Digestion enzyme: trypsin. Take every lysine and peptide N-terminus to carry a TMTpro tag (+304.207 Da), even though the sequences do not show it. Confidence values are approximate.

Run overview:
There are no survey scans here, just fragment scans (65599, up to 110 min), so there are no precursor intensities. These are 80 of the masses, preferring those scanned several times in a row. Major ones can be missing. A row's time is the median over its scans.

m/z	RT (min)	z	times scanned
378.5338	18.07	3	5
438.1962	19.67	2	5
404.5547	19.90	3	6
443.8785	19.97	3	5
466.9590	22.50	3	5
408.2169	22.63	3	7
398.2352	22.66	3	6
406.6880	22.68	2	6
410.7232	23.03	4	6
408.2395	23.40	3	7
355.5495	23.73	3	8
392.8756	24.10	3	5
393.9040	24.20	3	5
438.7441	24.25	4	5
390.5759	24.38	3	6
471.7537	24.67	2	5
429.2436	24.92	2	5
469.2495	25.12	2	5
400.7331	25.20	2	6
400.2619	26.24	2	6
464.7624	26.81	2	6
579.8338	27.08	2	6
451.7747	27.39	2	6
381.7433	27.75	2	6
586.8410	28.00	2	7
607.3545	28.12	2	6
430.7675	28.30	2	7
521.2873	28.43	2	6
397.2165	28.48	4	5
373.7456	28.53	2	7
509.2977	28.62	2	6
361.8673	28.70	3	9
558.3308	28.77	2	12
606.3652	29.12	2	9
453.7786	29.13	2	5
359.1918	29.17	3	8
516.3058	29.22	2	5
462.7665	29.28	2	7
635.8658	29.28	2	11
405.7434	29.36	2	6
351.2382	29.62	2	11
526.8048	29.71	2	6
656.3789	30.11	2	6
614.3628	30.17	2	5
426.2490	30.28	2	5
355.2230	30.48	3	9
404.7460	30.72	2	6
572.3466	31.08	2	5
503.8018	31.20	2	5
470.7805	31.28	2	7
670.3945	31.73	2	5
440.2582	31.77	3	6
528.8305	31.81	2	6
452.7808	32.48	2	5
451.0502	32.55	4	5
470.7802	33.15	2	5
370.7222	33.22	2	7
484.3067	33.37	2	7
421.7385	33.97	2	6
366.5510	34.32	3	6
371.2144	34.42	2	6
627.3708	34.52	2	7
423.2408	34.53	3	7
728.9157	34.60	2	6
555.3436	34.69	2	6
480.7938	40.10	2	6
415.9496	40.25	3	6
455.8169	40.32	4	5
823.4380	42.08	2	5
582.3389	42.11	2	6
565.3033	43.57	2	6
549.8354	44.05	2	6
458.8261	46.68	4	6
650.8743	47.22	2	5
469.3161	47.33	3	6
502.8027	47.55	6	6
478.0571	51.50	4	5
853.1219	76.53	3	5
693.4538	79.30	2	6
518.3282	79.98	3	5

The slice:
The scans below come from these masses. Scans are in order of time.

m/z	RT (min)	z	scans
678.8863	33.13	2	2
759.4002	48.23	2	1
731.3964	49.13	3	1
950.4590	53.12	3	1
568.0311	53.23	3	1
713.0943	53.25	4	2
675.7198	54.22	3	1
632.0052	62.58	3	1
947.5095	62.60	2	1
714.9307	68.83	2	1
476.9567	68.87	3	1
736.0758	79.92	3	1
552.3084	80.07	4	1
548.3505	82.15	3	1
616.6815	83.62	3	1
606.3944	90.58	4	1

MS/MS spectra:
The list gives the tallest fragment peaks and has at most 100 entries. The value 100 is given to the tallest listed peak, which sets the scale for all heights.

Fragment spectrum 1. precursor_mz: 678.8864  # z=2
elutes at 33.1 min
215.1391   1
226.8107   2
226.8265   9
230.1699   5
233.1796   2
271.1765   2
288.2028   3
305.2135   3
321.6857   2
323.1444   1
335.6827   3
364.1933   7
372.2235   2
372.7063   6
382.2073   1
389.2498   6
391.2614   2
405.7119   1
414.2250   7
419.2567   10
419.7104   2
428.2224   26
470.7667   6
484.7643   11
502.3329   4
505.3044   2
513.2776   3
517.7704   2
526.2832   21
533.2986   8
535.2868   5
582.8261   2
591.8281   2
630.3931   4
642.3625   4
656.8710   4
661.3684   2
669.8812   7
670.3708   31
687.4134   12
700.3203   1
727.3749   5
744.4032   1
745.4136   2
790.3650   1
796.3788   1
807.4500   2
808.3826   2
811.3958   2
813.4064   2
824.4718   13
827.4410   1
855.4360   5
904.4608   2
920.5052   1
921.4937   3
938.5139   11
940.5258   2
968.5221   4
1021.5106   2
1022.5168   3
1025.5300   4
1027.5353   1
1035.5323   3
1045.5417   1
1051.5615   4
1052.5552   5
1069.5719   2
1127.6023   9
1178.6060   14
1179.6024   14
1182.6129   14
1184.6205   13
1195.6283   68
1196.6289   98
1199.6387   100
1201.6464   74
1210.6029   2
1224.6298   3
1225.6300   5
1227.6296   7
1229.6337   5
Sequence: NNHGQITIR, probability 99%
Peak assignments: 271.1765 is y(2)-NH3; 288.2028 is y(2); 305.2135 is cleaved tag; 323.1444 is int. HGQ; 364.1933 is b(4)++; 372.2235 is y(3)-NH3; 389.2498 is y(3); 391.2614 is a(1); 419.2567 is b(1); 419.7104 is b(5)-NH3++; 428.2224 is b(5)++; 484.7643 is b(6)++; 502.3329 is y(4); 505.3044 is a(2); 526.2832 is b(7)-H2O++; 533.2986 is b(2); 535.2868 is b(7)++; 582.8261 is b(8)-H2O++; 591.8281 is b(8)++; 630.3931 is y(5); 642.3625 is a(3); 669.8812 is precursor-H2O++; 687.4134 is y(6); 727.3749 is b(4); 807.4500 is y(7)-NH3; 824.4718 is y(7); 827.4410 is a(5); 855.4360 is b(5); 920.5052 is y(8)-H2O; 921.4937 is y(8)-NH3; 938.5139 is y(8); 940.5258 is a(6); 968.5221 is b(6); 1051.5615 is b(7)-H2O; 1069.5719 is b(7)

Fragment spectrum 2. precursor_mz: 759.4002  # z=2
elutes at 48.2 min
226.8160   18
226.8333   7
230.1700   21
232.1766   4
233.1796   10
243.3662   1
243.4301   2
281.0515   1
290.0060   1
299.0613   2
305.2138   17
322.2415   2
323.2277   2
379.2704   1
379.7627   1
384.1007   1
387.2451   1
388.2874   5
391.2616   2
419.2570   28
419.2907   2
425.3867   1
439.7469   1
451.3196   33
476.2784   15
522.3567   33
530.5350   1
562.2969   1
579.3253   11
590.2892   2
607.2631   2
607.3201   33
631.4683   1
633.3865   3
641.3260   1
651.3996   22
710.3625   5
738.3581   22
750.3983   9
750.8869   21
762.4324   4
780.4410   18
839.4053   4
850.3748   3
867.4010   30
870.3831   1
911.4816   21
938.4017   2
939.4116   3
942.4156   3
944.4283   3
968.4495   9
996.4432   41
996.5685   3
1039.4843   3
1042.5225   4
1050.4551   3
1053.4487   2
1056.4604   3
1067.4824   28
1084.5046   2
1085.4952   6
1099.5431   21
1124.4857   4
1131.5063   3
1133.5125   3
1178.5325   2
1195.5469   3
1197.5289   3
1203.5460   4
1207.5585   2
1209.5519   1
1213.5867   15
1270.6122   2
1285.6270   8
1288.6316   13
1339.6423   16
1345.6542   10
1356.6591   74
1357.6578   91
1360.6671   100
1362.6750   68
Sequence: NGMMEEAK, probability 99%
Peak assignments: 305.2138 is cleaved tag; 391.2616 is a(1); 419.2570 is b(1); 451.3196 is y(1); 476.2784 is b(2); 522.3567 is y(2); 579.3253 is a(3); 590.2892 is b(3)-NH3; 607.3201 is b(3); 633.3865 is y(3)-H2O; 651.3996 is y(3); 710.3625 is a(4); 738.3581 is b(4); 750.3983 is precursor-H2O++; 750.8869 is precursor-NH3++; 762.4324 is y(4)-H2O; 780.4410 is y(4); 839.4053 is a(5); 850.3748 is b(5)-NH3; 867.4010 is b(5); 911.4816 is y(5); 968.4495 is a(6); 996.4432 is b(6); 1039.4843 is a(7); 1042.5225 is y(6); 1050.4551 is b(7)-NH3; 1067.4824 is b(7); 1099.5431 is y(7)

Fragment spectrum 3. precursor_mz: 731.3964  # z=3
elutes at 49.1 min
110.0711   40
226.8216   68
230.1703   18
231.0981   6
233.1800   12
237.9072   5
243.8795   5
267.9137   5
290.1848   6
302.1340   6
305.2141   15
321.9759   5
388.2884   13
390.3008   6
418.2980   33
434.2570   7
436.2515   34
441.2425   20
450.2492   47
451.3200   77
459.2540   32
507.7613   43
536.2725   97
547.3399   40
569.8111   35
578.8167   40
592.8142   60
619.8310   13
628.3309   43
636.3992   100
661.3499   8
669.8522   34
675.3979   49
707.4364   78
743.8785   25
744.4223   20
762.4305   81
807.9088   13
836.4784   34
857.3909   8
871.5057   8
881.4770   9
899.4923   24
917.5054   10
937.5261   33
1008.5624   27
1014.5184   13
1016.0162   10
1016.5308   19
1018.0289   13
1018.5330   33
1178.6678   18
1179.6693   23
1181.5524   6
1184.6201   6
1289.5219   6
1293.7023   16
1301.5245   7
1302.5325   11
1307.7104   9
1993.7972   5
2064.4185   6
Sequence: LEQSHN(deam)GLATEAGQK, probability 99%
Peak assignments: 110.0711 is H immonium; 231.0981 is int. TE; 302.1340 is int. ATE; 305.2141 is cleaved tag; 390.3008 is a(1); 418.2980 is b(1); 441.2425 is b(5)-H2O++; 450.2492 is b(5)++; 451.3200 is y(1); 507.7613 is b(6)++; 536.2725 is b(7)++; 547.3399 is b(2); 592.8142 is b(8)++; 628.3309 is b(9)++; 636.3992 is y(3); 669.8522 is b(10)-H2O++; 675.3979 is b(3); 707.4364 is y(4); 744.4223 is b(4)-H2O; 762.4305 is b(4); 836.4784 is y(5); 881.4770 is b(5)-H2O; 899.4923 is b(5); 937.5261 is y(6); 1008.5624 is y(7); 1014.5184 is b(6); 1178.6678 is y(9); 1179.6693 is y(9) 13C; 1184.6201 is b(8); 1293.7023 is y(10)

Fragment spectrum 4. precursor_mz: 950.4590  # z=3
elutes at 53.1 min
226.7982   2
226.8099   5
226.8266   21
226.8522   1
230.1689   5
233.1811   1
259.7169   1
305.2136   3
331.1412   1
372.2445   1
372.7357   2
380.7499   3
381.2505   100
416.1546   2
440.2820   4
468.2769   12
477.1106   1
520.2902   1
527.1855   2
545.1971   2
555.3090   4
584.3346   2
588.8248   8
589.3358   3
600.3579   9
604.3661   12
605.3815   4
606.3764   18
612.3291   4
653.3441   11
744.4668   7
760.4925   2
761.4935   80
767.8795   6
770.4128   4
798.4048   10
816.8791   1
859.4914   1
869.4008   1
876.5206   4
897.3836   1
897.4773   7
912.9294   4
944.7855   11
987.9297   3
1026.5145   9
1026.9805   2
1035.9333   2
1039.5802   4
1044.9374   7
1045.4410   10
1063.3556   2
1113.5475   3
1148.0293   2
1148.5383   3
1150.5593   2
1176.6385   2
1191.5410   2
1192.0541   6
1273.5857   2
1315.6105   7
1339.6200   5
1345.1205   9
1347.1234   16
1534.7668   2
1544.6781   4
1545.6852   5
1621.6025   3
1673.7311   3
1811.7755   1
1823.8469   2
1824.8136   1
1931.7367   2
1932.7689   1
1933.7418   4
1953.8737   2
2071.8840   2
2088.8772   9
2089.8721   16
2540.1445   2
Sequence: YSGWVESSDNDEHYDPGKR, probability 99%
Peak assignments: 305.2136 is cleaved tag; 331.1412 is int. SGW; 372.7357 is y(4)-NH3++; 381.2505 is y(4)++; 416.1546 is int. HYD; 440.2820 is a(1); 468.2769 is b(1); 520.2902 is y(6)++; 545.1971 is int. DEHY; 555.3090 is b(2); 584.3346 is a(3); 588.8248 is y(7)++; 612.3291 is b(3); 653.3441 is y(8)++; 744.4668 is y(4)-NH3; 761.4935 is y(4); 767.8795 is y(10)++; 770.4128 is a(4); 798.4048 is b(4); 816.8791 is y(11)-NH3++; 859.4914 is y(5)-NH3; 876.5206 is y(5); 897.3836 is b(13)-NH3++; 897.4773 is b(5); 944.7855 is precursor-NH3+++; 1026.5145 is b(6); 1035.9333 is b(15)-H2O++; 1039.5802 is y(6); 1044.9374 is b(15)++; 1045.4410 is b(15)++ 13C; 1113.5475 is b(7); 1148.0293 is y(17)++; 1148.5383 is y(17)++ 13C; 1176.6385 is y(7); 1191.5410 is y(18)++; 1315.6105 is b(9); 1544.6781 is b(11); 1545.6852 is b(11) 13C; 1673.7311 is b(12); 1823.8469 is y(13); 2088.8772 is b(15); 2089.8721 is b(15) 13C

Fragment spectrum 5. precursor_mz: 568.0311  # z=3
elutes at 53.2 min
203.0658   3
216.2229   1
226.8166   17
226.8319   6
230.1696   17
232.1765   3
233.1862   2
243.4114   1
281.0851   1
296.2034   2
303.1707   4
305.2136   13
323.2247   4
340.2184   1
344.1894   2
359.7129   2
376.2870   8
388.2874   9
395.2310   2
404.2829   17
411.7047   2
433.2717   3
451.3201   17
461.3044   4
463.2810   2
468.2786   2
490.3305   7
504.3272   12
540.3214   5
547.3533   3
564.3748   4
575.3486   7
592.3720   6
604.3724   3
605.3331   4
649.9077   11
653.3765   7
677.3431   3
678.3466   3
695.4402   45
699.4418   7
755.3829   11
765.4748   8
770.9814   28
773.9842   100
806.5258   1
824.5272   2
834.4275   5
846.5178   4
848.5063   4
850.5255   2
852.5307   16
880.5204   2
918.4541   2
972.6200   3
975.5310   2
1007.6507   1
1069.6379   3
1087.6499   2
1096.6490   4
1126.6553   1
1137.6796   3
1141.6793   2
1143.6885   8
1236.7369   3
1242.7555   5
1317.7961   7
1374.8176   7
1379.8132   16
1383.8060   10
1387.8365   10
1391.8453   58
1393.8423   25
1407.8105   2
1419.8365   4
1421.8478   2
Sequence: VGNKPFK, probability 75%
Peak assignments: 305.2136 is cleaved tag; 376.2870 is a(1); 404.2829 is b(1); 451.3201 is y(1); 461.3044 is b(2); 504.3272 is b(4)++; 547.3533 is a(3); 564.3748 is y(4)++; 575.3486 is b(3); 604.3724 is int. GNK; 649.9077 is y(6)++; 695.4402 is y(3); 1007.6507 is b(4)

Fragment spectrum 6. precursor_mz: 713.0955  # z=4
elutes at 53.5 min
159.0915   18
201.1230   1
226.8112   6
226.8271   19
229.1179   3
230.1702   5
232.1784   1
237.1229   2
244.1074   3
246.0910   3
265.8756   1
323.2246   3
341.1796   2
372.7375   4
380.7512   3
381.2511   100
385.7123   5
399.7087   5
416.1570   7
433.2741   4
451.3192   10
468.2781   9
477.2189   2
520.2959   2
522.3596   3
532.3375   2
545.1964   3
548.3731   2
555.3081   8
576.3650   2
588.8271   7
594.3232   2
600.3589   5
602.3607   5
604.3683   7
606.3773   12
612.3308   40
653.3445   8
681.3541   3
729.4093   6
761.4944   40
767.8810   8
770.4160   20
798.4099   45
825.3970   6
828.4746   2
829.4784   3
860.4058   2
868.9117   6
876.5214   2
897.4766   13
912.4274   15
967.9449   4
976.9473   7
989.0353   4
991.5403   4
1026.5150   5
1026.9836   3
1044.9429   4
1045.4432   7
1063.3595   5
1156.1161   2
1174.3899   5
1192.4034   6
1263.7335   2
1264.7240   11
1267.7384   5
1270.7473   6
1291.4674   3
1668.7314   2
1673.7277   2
Same neutral mass as scan 4, in a different charge state and at about the same time. Recurring here: scan 4's b(15)++, y(4), y(4)++, y(5), y(6)++, y(7)++, y(8)++ and y(10)++.
Sequence: YSGWVESSDNDEHYDPGKR, probability 99%
Peak assignments: 159.0915 is W immonium; 201.1230 is int. VE-CO; 229.1179 is int. VE; 244.1074 is int. GW; 372.7375 is y(4)-NH3++; 381.2511 is y(4)++; 416.1570 is int. HYD; 468.2781 is b(1); 520.2959 is y(6)++; 545.1964 is int. DEHY; 555.3081 is b(2); 588.8271 is y(7)++; 594.3232 is b(3)-H2O; 612.3308 is b(3); 653.3445 is y(8)++; 761.4944 is y(4); 767.8810 is y(10)++; 770.4160 is a(4); 798.4099 is b(4); 825.3970 is y(11)++; 860.4058 is y(12)-NH3++; 868.9117 is y(12)++; 876.5214 is y(5); 897.4766 is b(5); 912.4274 is y(13)++; 967.9449 is y(14)-H2O++; 976.9473 is y(14)++; 1026.5150 is b(6); 1044.9429 is b(15)++; 1045.4432 is b(15)++ 13C; 1673.7277 is b(12)

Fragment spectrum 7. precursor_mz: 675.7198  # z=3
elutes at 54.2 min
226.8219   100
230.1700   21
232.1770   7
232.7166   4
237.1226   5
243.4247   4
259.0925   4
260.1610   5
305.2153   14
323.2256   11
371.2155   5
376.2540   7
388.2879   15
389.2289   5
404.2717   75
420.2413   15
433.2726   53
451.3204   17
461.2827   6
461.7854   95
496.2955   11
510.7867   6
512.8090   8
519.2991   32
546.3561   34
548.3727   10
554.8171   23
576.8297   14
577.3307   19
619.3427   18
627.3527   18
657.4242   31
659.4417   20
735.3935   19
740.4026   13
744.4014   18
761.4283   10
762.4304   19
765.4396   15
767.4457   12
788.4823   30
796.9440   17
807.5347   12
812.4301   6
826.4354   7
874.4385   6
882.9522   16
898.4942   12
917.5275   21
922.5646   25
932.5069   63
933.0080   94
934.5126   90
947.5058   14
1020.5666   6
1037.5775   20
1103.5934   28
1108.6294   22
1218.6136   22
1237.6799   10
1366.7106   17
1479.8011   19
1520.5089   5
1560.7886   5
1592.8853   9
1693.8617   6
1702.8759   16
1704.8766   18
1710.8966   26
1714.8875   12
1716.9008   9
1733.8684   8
Sequence: QILEEAN(deam)DVTKR, probability 99%
Peak assignments: 259.0925 is int. EE; 305.2153 is cleaved tag; 404.2717 is y(4)++; 433.2726 is b(1); 461.7854 is y(5)++; 510.7867 is y(6)-NH3++; 519.2991 is y(6)++; 546.3561 is b(2); 554.8171 is y(7)++; 619.3427 is y(8)++; 659.4417 is b(3); 740.4026 is y(10)++; 788.4823 is b(4); 796.9440 is y(11)++; 807.5347 is y(4); 917.5275 is b(5); 922.5646 is y(5); 1020.5666 is y(6)-NH3; 1103.5934 is b(7); 1108.6294 is y(7); 1218.6136 is b(8); 1237.6799 is y(8); 1366.7106 is y(9); 1479.8011 is y(10); 1592.8853 is y(11)

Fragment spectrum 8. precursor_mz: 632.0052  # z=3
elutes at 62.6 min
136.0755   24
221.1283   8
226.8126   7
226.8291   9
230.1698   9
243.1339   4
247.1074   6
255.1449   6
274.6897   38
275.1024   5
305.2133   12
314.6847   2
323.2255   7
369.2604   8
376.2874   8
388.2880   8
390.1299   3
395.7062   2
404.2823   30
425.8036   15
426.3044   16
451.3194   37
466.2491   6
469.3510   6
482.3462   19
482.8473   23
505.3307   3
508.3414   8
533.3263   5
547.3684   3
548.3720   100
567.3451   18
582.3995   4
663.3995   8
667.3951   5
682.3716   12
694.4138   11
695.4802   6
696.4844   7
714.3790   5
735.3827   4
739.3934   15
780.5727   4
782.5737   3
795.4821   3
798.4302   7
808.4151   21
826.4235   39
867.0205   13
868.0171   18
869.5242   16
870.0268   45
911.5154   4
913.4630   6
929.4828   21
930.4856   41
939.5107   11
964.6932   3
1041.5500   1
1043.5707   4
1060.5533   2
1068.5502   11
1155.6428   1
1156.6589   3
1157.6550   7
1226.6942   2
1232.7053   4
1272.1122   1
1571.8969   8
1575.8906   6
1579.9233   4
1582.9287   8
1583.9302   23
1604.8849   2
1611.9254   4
Sequence: VYN(deam)GSLEYDPK, probability 99%
Peak assignments: 136.0755 is Y immonium; 243.1339 is int. LE; 274.6897 is y(2)++; 305.2133 is cleaved tag; 376.2874 is a(1); 404.2823 is b(1); 451.3194 is y(1); 548.3720 is y(2); 567.3451 is b(2); 663.3995 is y(3); 682.3716 is b(3); 739.3934 is b(4); 798.4302 is a(5); 808.4151 is b(5)-H2O; 826.4235 is b(5); 911.5154 is a(6); 939.5107 is b(6); 1068.5502 is b(7)

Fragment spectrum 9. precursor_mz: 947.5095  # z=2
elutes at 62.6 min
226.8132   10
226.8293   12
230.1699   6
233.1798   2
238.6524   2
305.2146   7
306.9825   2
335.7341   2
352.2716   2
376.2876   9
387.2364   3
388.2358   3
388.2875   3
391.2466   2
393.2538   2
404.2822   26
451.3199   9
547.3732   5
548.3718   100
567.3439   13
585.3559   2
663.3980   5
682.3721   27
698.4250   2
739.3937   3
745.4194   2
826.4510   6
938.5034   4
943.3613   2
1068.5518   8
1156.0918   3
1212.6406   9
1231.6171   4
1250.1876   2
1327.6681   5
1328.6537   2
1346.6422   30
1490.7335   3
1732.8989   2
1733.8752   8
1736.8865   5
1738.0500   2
The same neutral mass as scan 8, at another charge and at about the same time. Shared peaks include that scan's b(1), b(2), b(3), b(4), b(7), y(1), y(2) and y(3).
Sequence: VYN(deam)GSLEYDPK, probability 99%
Peak assignments: 305.2146 is cleaved tag; 376.2876 is a(1); 404.2822 is b(1); 451.3199 is y(1); 548.3718 is y(2); 567.3439 is b(2); 663.3980 is y(3); 682.3721 is b(3); 739.3937 is b(4); 938.5034 is precursor-H2O++; 1068.5518 is b(7); 1212.6406 is y(8); 1231.6171 is b(8); 1327.6681 is y(9); 1346.6422 is b(9); 1490.7335 is y(10)

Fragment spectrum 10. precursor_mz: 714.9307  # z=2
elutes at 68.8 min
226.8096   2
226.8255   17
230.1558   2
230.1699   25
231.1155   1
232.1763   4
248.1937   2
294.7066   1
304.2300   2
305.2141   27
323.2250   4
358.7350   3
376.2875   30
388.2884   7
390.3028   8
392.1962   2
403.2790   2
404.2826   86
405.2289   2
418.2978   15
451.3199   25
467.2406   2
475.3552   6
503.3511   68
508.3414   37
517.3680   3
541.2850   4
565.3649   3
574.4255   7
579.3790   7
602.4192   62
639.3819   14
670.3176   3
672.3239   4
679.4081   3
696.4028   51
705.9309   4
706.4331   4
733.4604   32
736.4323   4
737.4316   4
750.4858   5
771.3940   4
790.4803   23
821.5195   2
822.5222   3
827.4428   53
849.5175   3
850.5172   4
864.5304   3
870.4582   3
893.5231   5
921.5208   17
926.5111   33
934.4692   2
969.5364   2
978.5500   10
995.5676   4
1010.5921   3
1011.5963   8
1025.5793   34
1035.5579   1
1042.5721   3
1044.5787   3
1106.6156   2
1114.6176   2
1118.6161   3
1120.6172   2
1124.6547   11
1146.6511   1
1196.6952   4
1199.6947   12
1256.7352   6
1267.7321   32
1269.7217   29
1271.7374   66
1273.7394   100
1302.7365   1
Sequence: VVVMGMGK, probability 99%
Peak assignments: 231.1155 is int. VM; 305.2141 is cleaved tag; 376.2875 is a(1); 404.2826 is b(1); 451.3199 is y(1); 475.3552 is a(2); 503.3511 is b(2); 508.3414 is y(2); 574.4255 is a(3); 602.4192 is b(3); 639.3819 is y(3); 696.4028 is y(4); 705.9309 is precursor-H2O++; 706.4331 is precursor-H2O++ 13C; 733.4604 is b(4); 790.4803 is b(5); 827.4428 is y(5); 893.5231 is a(6); 921.5208 is b(6); 926.5111 is y(6); 978.5500 is b(7); 1025.5793 is y(7)
Probable co-eluting peptide: IFNGIQK/2 at m/z 714.45, with 565.3649 is b(2); 579.3790 is y(2); 679.4081 is b(3); 736.4323 is b(4); 849.5175 is b(5); 1010.5921 is y(6)

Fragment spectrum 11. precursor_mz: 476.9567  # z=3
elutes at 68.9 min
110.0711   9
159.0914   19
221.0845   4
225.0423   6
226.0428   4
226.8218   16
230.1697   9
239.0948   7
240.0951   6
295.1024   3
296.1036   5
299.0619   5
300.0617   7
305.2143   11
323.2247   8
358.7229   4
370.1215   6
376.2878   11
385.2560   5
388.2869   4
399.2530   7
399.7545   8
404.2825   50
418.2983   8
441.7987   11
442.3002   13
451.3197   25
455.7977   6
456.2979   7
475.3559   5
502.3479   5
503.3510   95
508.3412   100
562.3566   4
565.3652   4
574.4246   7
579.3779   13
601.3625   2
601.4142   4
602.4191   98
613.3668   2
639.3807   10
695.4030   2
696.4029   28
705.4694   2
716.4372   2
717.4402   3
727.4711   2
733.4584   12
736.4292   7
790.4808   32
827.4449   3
Same neutral mass as scan 10, in a different charge state and at about the same time. Recurring here: that scan's b(3), b(4), b(5), y(1), y(2), y(3), y(4) and y(5).
Sequence: VVVMGMGK, probability 99%
Peak assignments: 305.2143 is cleaved tag; 376.2878 is a(1); 404.2825 is b(1); 451.3197 is y(1); 475.3559 is a(2); 503.3510 is b(2); 508.3412 is y(2); 574.4246 is a(3); 602.4191 is b(3); 639.3807 is y(3); 696.4029 is y(4); 705.4694 is a(4); 733.4584 is b(4); 790.4808 is b(5); 827.4449 is y(5)

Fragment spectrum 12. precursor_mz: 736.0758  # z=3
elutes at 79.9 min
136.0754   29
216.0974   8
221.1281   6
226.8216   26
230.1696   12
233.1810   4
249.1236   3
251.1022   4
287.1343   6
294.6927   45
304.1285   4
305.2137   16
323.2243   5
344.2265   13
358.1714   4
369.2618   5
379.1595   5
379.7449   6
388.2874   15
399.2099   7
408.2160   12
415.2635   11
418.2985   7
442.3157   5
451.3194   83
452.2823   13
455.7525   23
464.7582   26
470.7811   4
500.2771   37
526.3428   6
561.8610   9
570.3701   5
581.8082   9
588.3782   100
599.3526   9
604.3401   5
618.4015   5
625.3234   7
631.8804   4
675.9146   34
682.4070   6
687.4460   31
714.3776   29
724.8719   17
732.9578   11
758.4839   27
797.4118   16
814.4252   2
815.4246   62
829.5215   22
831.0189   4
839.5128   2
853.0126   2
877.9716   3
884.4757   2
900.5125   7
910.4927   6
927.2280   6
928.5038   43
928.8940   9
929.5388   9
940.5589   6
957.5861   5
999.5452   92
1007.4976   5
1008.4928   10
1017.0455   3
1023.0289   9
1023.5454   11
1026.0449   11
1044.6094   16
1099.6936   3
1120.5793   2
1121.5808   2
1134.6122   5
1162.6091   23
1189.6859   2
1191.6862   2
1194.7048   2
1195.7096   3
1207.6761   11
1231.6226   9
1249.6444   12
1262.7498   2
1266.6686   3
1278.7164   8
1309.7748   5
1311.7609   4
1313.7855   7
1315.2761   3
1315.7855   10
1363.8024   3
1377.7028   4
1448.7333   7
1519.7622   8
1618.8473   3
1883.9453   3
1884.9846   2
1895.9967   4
Sequence: FFDTLAYSQAAVHK, probability 99%
Peak assignments: 136.0754 is Y immonium; 216.0974 is int. SQ; 251.1022 is int. YS; 287.1343 is int. SQA; 294.6927 is y(2)++; 305.2137 is cleaved tag; 344.2265 is y(3)++; 358.1714 is int. SQAA; 379.1595 is int. YSQ; 379.7449 is y(4)++; 415.2635 is y(5)++; 451.3194 is y(1); 452.2823 is b(1); 470.7811 is y(6)-NH3++; 570.3701 is y(2)-H2O; 588.3782 is y(2); 599.3526 is b(2); 604.3401 is y(8)++; 687.4460 is y(3); 714.3776 is b(3); 758.4839 is y(4); 797.4118 is b(4)-H2O; 815.4246 is b(4); 829.5215 is y(5); 877.9716 is y(13)++; 900.5125 is a(5); 910.4927 is b(5)-H2O; 928.5038 is b(5); 940.5589 is y(6)-NH3; 957.5861 is y(6); 999.5452 is b(6); 1044.6094 is y(7); 1134.6122 is a(7); 1162.6091 is b(7); 1207.6761 is y(8); 1231.6226 is b(8)-H2O; 1249.6444 is b(8); 1278.7164 is y(9); 1377.7028 is b(9); 1448.7333 is b(10); 1519.7622 is b(11); 1618.8473 is b(12)

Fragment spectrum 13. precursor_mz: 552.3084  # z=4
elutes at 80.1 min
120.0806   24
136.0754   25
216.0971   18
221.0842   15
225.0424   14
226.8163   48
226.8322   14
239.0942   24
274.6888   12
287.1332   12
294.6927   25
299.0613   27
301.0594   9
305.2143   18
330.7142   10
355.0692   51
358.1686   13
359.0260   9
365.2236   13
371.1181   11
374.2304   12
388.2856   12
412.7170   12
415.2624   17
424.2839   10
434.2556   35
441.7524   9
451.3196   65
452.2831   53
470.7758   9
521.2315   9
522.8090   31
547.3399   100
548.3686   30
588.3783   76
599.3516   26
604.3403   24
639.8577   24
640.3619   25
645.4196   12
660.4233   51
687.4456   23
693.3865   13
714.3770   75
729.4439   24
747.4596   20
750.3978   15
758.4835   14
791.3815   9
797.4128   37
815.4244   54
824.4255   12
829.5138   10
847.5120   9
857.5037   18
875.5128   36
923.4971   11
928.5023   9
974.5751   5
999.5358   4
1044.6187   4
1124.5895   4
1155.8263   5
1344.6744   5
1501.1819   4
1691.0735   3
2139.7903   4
Same neutral mass as scan 12, in a different charge state and at about the same time. The peaks in common include that scan's y(2), y(2)++, y(3), y(4), y(5), y(5)++, y(7) and y(8)++.
Sequence: FFDTLAYSQAAVHK, probability 99%
Peak assignments: 120.0806 is F immonium; 136.0754 is Y immonium; 216.0971 is int. SQ; 287.1332 is int. SQA; 294.6927 is y(2)++; 305.2143 is cleaved tag; 358.1686 is int. SQAA; 415.2624 is y(5)++; 424.2839 is a(1); 451.3196 is y(1); 452.2831 is b(1); 470.7758 is y(6)-NH3++; 522.8090 is y(7)++; 588.3783 is y(2); 599.3516 is b(2); 604.3403 is y(8)++; 639.8577 is y(9)++; 640.3619 is y(9)++ 13C; 687.4456 is y(3); 714.3770 is b(3); 758.4835 is y(4); 797.4128 is b(4)-H2O; 815.4244 is b(4); 829.5138 is y(5); 928.5023 is b(5); 1044.6187 is y(7)

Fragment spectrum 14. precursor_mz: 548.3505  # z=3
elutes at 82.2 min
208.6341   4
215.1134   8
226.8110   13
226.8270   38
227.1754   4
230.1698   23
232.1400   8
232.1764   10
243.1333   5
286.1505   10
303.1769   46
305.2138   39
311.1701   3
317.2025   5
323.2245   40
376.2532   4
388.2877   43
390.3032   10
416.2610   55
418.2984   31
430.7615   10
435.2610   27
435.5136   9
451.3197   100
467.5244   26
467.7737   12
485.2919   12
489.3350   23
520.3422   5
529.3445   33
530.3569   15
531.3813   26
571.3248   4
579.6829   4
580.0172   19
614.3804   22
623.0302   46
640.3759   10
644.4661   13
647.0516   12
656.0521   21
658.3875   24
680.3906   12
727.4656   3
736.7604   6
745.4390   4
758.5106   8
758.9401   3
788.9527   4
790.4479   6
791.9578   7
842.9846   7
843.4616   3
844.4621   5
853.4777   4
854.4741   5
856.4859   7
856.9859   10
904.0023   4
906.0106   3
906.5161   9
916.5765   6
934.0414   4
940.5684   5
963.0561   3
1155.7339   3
Sequence: ILLNTGLYK, probability 75% / ILINTGLYK, probability 25%
These differ only by I and L, which have the same mass.
Peak assignments, assuming the first: 305.2138 is cleaved tag; 390.3032 is a(1); 418.2984 is b(1); 451.3197 is y(1); 531.3813 is b(2); 614.3804 is y(2); 644.4661 is b(3); 727.4656 is y(3); 758.5106 is b(4); 916.5765 is b(6)

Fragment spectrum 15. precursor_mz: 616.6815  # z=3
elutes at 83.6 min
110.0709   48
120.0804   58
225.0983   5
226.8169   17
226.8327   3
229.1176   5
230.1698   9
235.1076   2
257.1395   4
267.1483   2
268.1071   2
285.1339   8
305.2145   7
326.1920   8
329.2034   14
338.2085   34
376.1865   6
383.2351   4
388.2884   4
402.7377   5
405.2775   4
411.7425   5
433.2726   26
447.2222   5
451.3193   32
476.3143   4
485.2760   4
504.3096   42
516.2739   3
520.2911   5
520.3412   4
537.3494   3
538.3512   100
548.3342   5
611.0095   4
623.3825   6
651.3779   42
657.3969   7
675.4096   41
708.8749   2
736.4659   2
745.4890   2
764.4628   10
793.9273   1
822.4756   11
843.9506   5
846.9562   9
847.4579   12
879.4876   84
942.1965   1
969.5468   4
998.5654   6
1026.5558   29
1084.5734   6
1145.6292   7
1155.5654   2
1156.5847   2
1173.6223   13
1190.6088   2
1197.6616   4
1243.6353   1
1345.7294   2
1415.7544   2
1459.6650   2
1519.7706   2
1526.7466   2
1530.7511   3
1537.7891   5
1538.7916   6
Sequence: QAFLDFFHSK, probability 99%
Peak assignments: 110.0709 is H immonium; 120.0804 is F immonium; 225.0983 is int. HS; 229.1176 is int. LD; 257.1395 is int. FH-CO; 285.1339 is int. FH; 305.2145 is cleaved tag; 329.2034 is y(3)-H2O++; 338.2085 is y(3)++; 376.1865 is int. FLD; 402.7377 is y(4)-H2O++; 405.2775 is a(1); 411.7425 is y(4)++; 433.2726 is b(1); 447.2222 is int. AFLD; 451.3193 is y(1); 476.3143 is a(2); 485.2760 is y(5)++; 504.3096 is b(2); 520.3412 is y(2)-H2O; 538.3512 is y(2); 611.0095 is precursor-NH3+++; 623.3825 is a(3); 651.3779 is b(3); 657.3969 is y(3)-H2O; 675.4096 is y(3); 736.4659 is a(4); 764.4628 is b(4); 822.4756 is y(4); 879.4876 is b(5); 969.5468 is y(5); 998.5654 is a(6); 1026.5558 is b(6); 1084.5734 is y(6); 1145.6292 is a(7); 1173.6223 is b(7); 1197.6616 is y(7); 1415.7544 is y(9)

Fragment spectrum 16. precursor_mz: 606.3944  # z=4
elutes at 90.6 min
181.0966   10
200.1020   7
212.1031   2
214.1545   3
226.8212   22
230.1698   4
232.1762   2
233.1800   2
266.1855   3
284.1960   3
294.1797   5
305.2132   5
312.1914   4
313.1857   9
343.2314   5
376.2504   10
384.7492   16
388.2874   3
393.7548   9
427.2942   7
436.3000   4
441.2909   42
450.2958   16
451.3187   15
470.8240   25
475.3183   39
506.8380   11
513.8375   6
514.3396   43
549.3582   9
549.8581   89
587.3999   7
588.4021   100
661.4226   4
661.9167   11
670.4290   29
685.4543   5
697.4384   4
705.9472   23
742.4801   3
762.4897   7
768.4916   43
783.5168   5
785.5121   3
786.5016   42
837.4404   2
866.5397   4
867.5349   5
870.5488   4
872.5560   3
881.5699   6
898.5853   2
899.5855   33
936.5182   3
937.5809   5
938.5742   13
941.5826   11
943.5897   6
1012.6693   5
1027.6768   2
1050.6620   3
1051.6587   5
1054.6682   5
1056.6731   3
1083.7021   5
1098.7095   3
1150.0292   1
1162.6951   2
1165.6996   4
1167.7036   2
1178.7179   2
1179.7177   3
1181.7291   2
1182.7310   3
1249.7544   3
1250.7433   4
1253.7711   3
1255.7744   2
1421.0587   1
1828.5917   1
Sequence: AVIPTIIAQIASGKK, probability 99%
Peak assignments: 200.1020 is int. AQ; 294.1797 is int. IPT-H2O; 305.2132 is cleaved tag; 312.1914 is int. IPT; 313.1857 is int. IAQ; 343.2314 is y(4)+++; 376.2504 is b(1); 451.3187 is y(1); 470.8240 is y(3)++; 475.3183 is b(2); 514.3396 is y(4)++; 549.8581 is y(5)++; 588.4021 is b(3); 661.4226 is y(7)-H2O++; 661.9167 is y(7)-NH3++; 670.4290 is y(7)++; 685.4543 is b(4); 697.4384 is y(8)-NH3++; 705.9472 is y(8)++; 762.4897 is y(9)++; 768.4916 is b(5)-H2O; 786.5016 is b(5); 881.5699 is b(6)-H2O; 899.5855 is b(6); 1012.6693 is b(7); 1027.6768 is y(4); 1083.7021 is b(8); 1098.7095 is y(5)

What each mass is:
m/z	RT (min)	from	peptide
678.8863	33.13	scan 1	NNHGQITIR
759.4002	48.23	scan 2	NGMMEEAK
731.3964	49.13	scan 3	LEQSHN(deam)GLATEAGQK
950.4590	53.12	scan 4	YSGWVESSDNDEHYDPGKR
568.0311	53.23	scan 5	VGNKPFK (uncertain)
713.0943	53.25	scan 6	YSGWVESSDNDEHYDPGKR
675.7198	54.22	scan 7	QILEEAN(deam)DVTKR
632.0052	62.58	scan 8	VYN(deam)GSLEYDPK
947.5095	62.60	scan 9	VYN(deam)GSLEYDPK
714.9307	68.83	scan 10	VVVMGMGK
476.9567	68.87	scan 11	VVVMGMGK
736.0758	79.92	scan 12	FFDTLAYSQAAVHK
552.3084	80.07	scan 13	FFDTLAYSQAAVHK
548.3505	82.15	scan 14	ILLNTGLYK (I or L uncertain)
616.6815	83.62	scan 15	QAFLDFFHSK
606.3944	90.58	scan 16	AVIPTIIAQIASGKK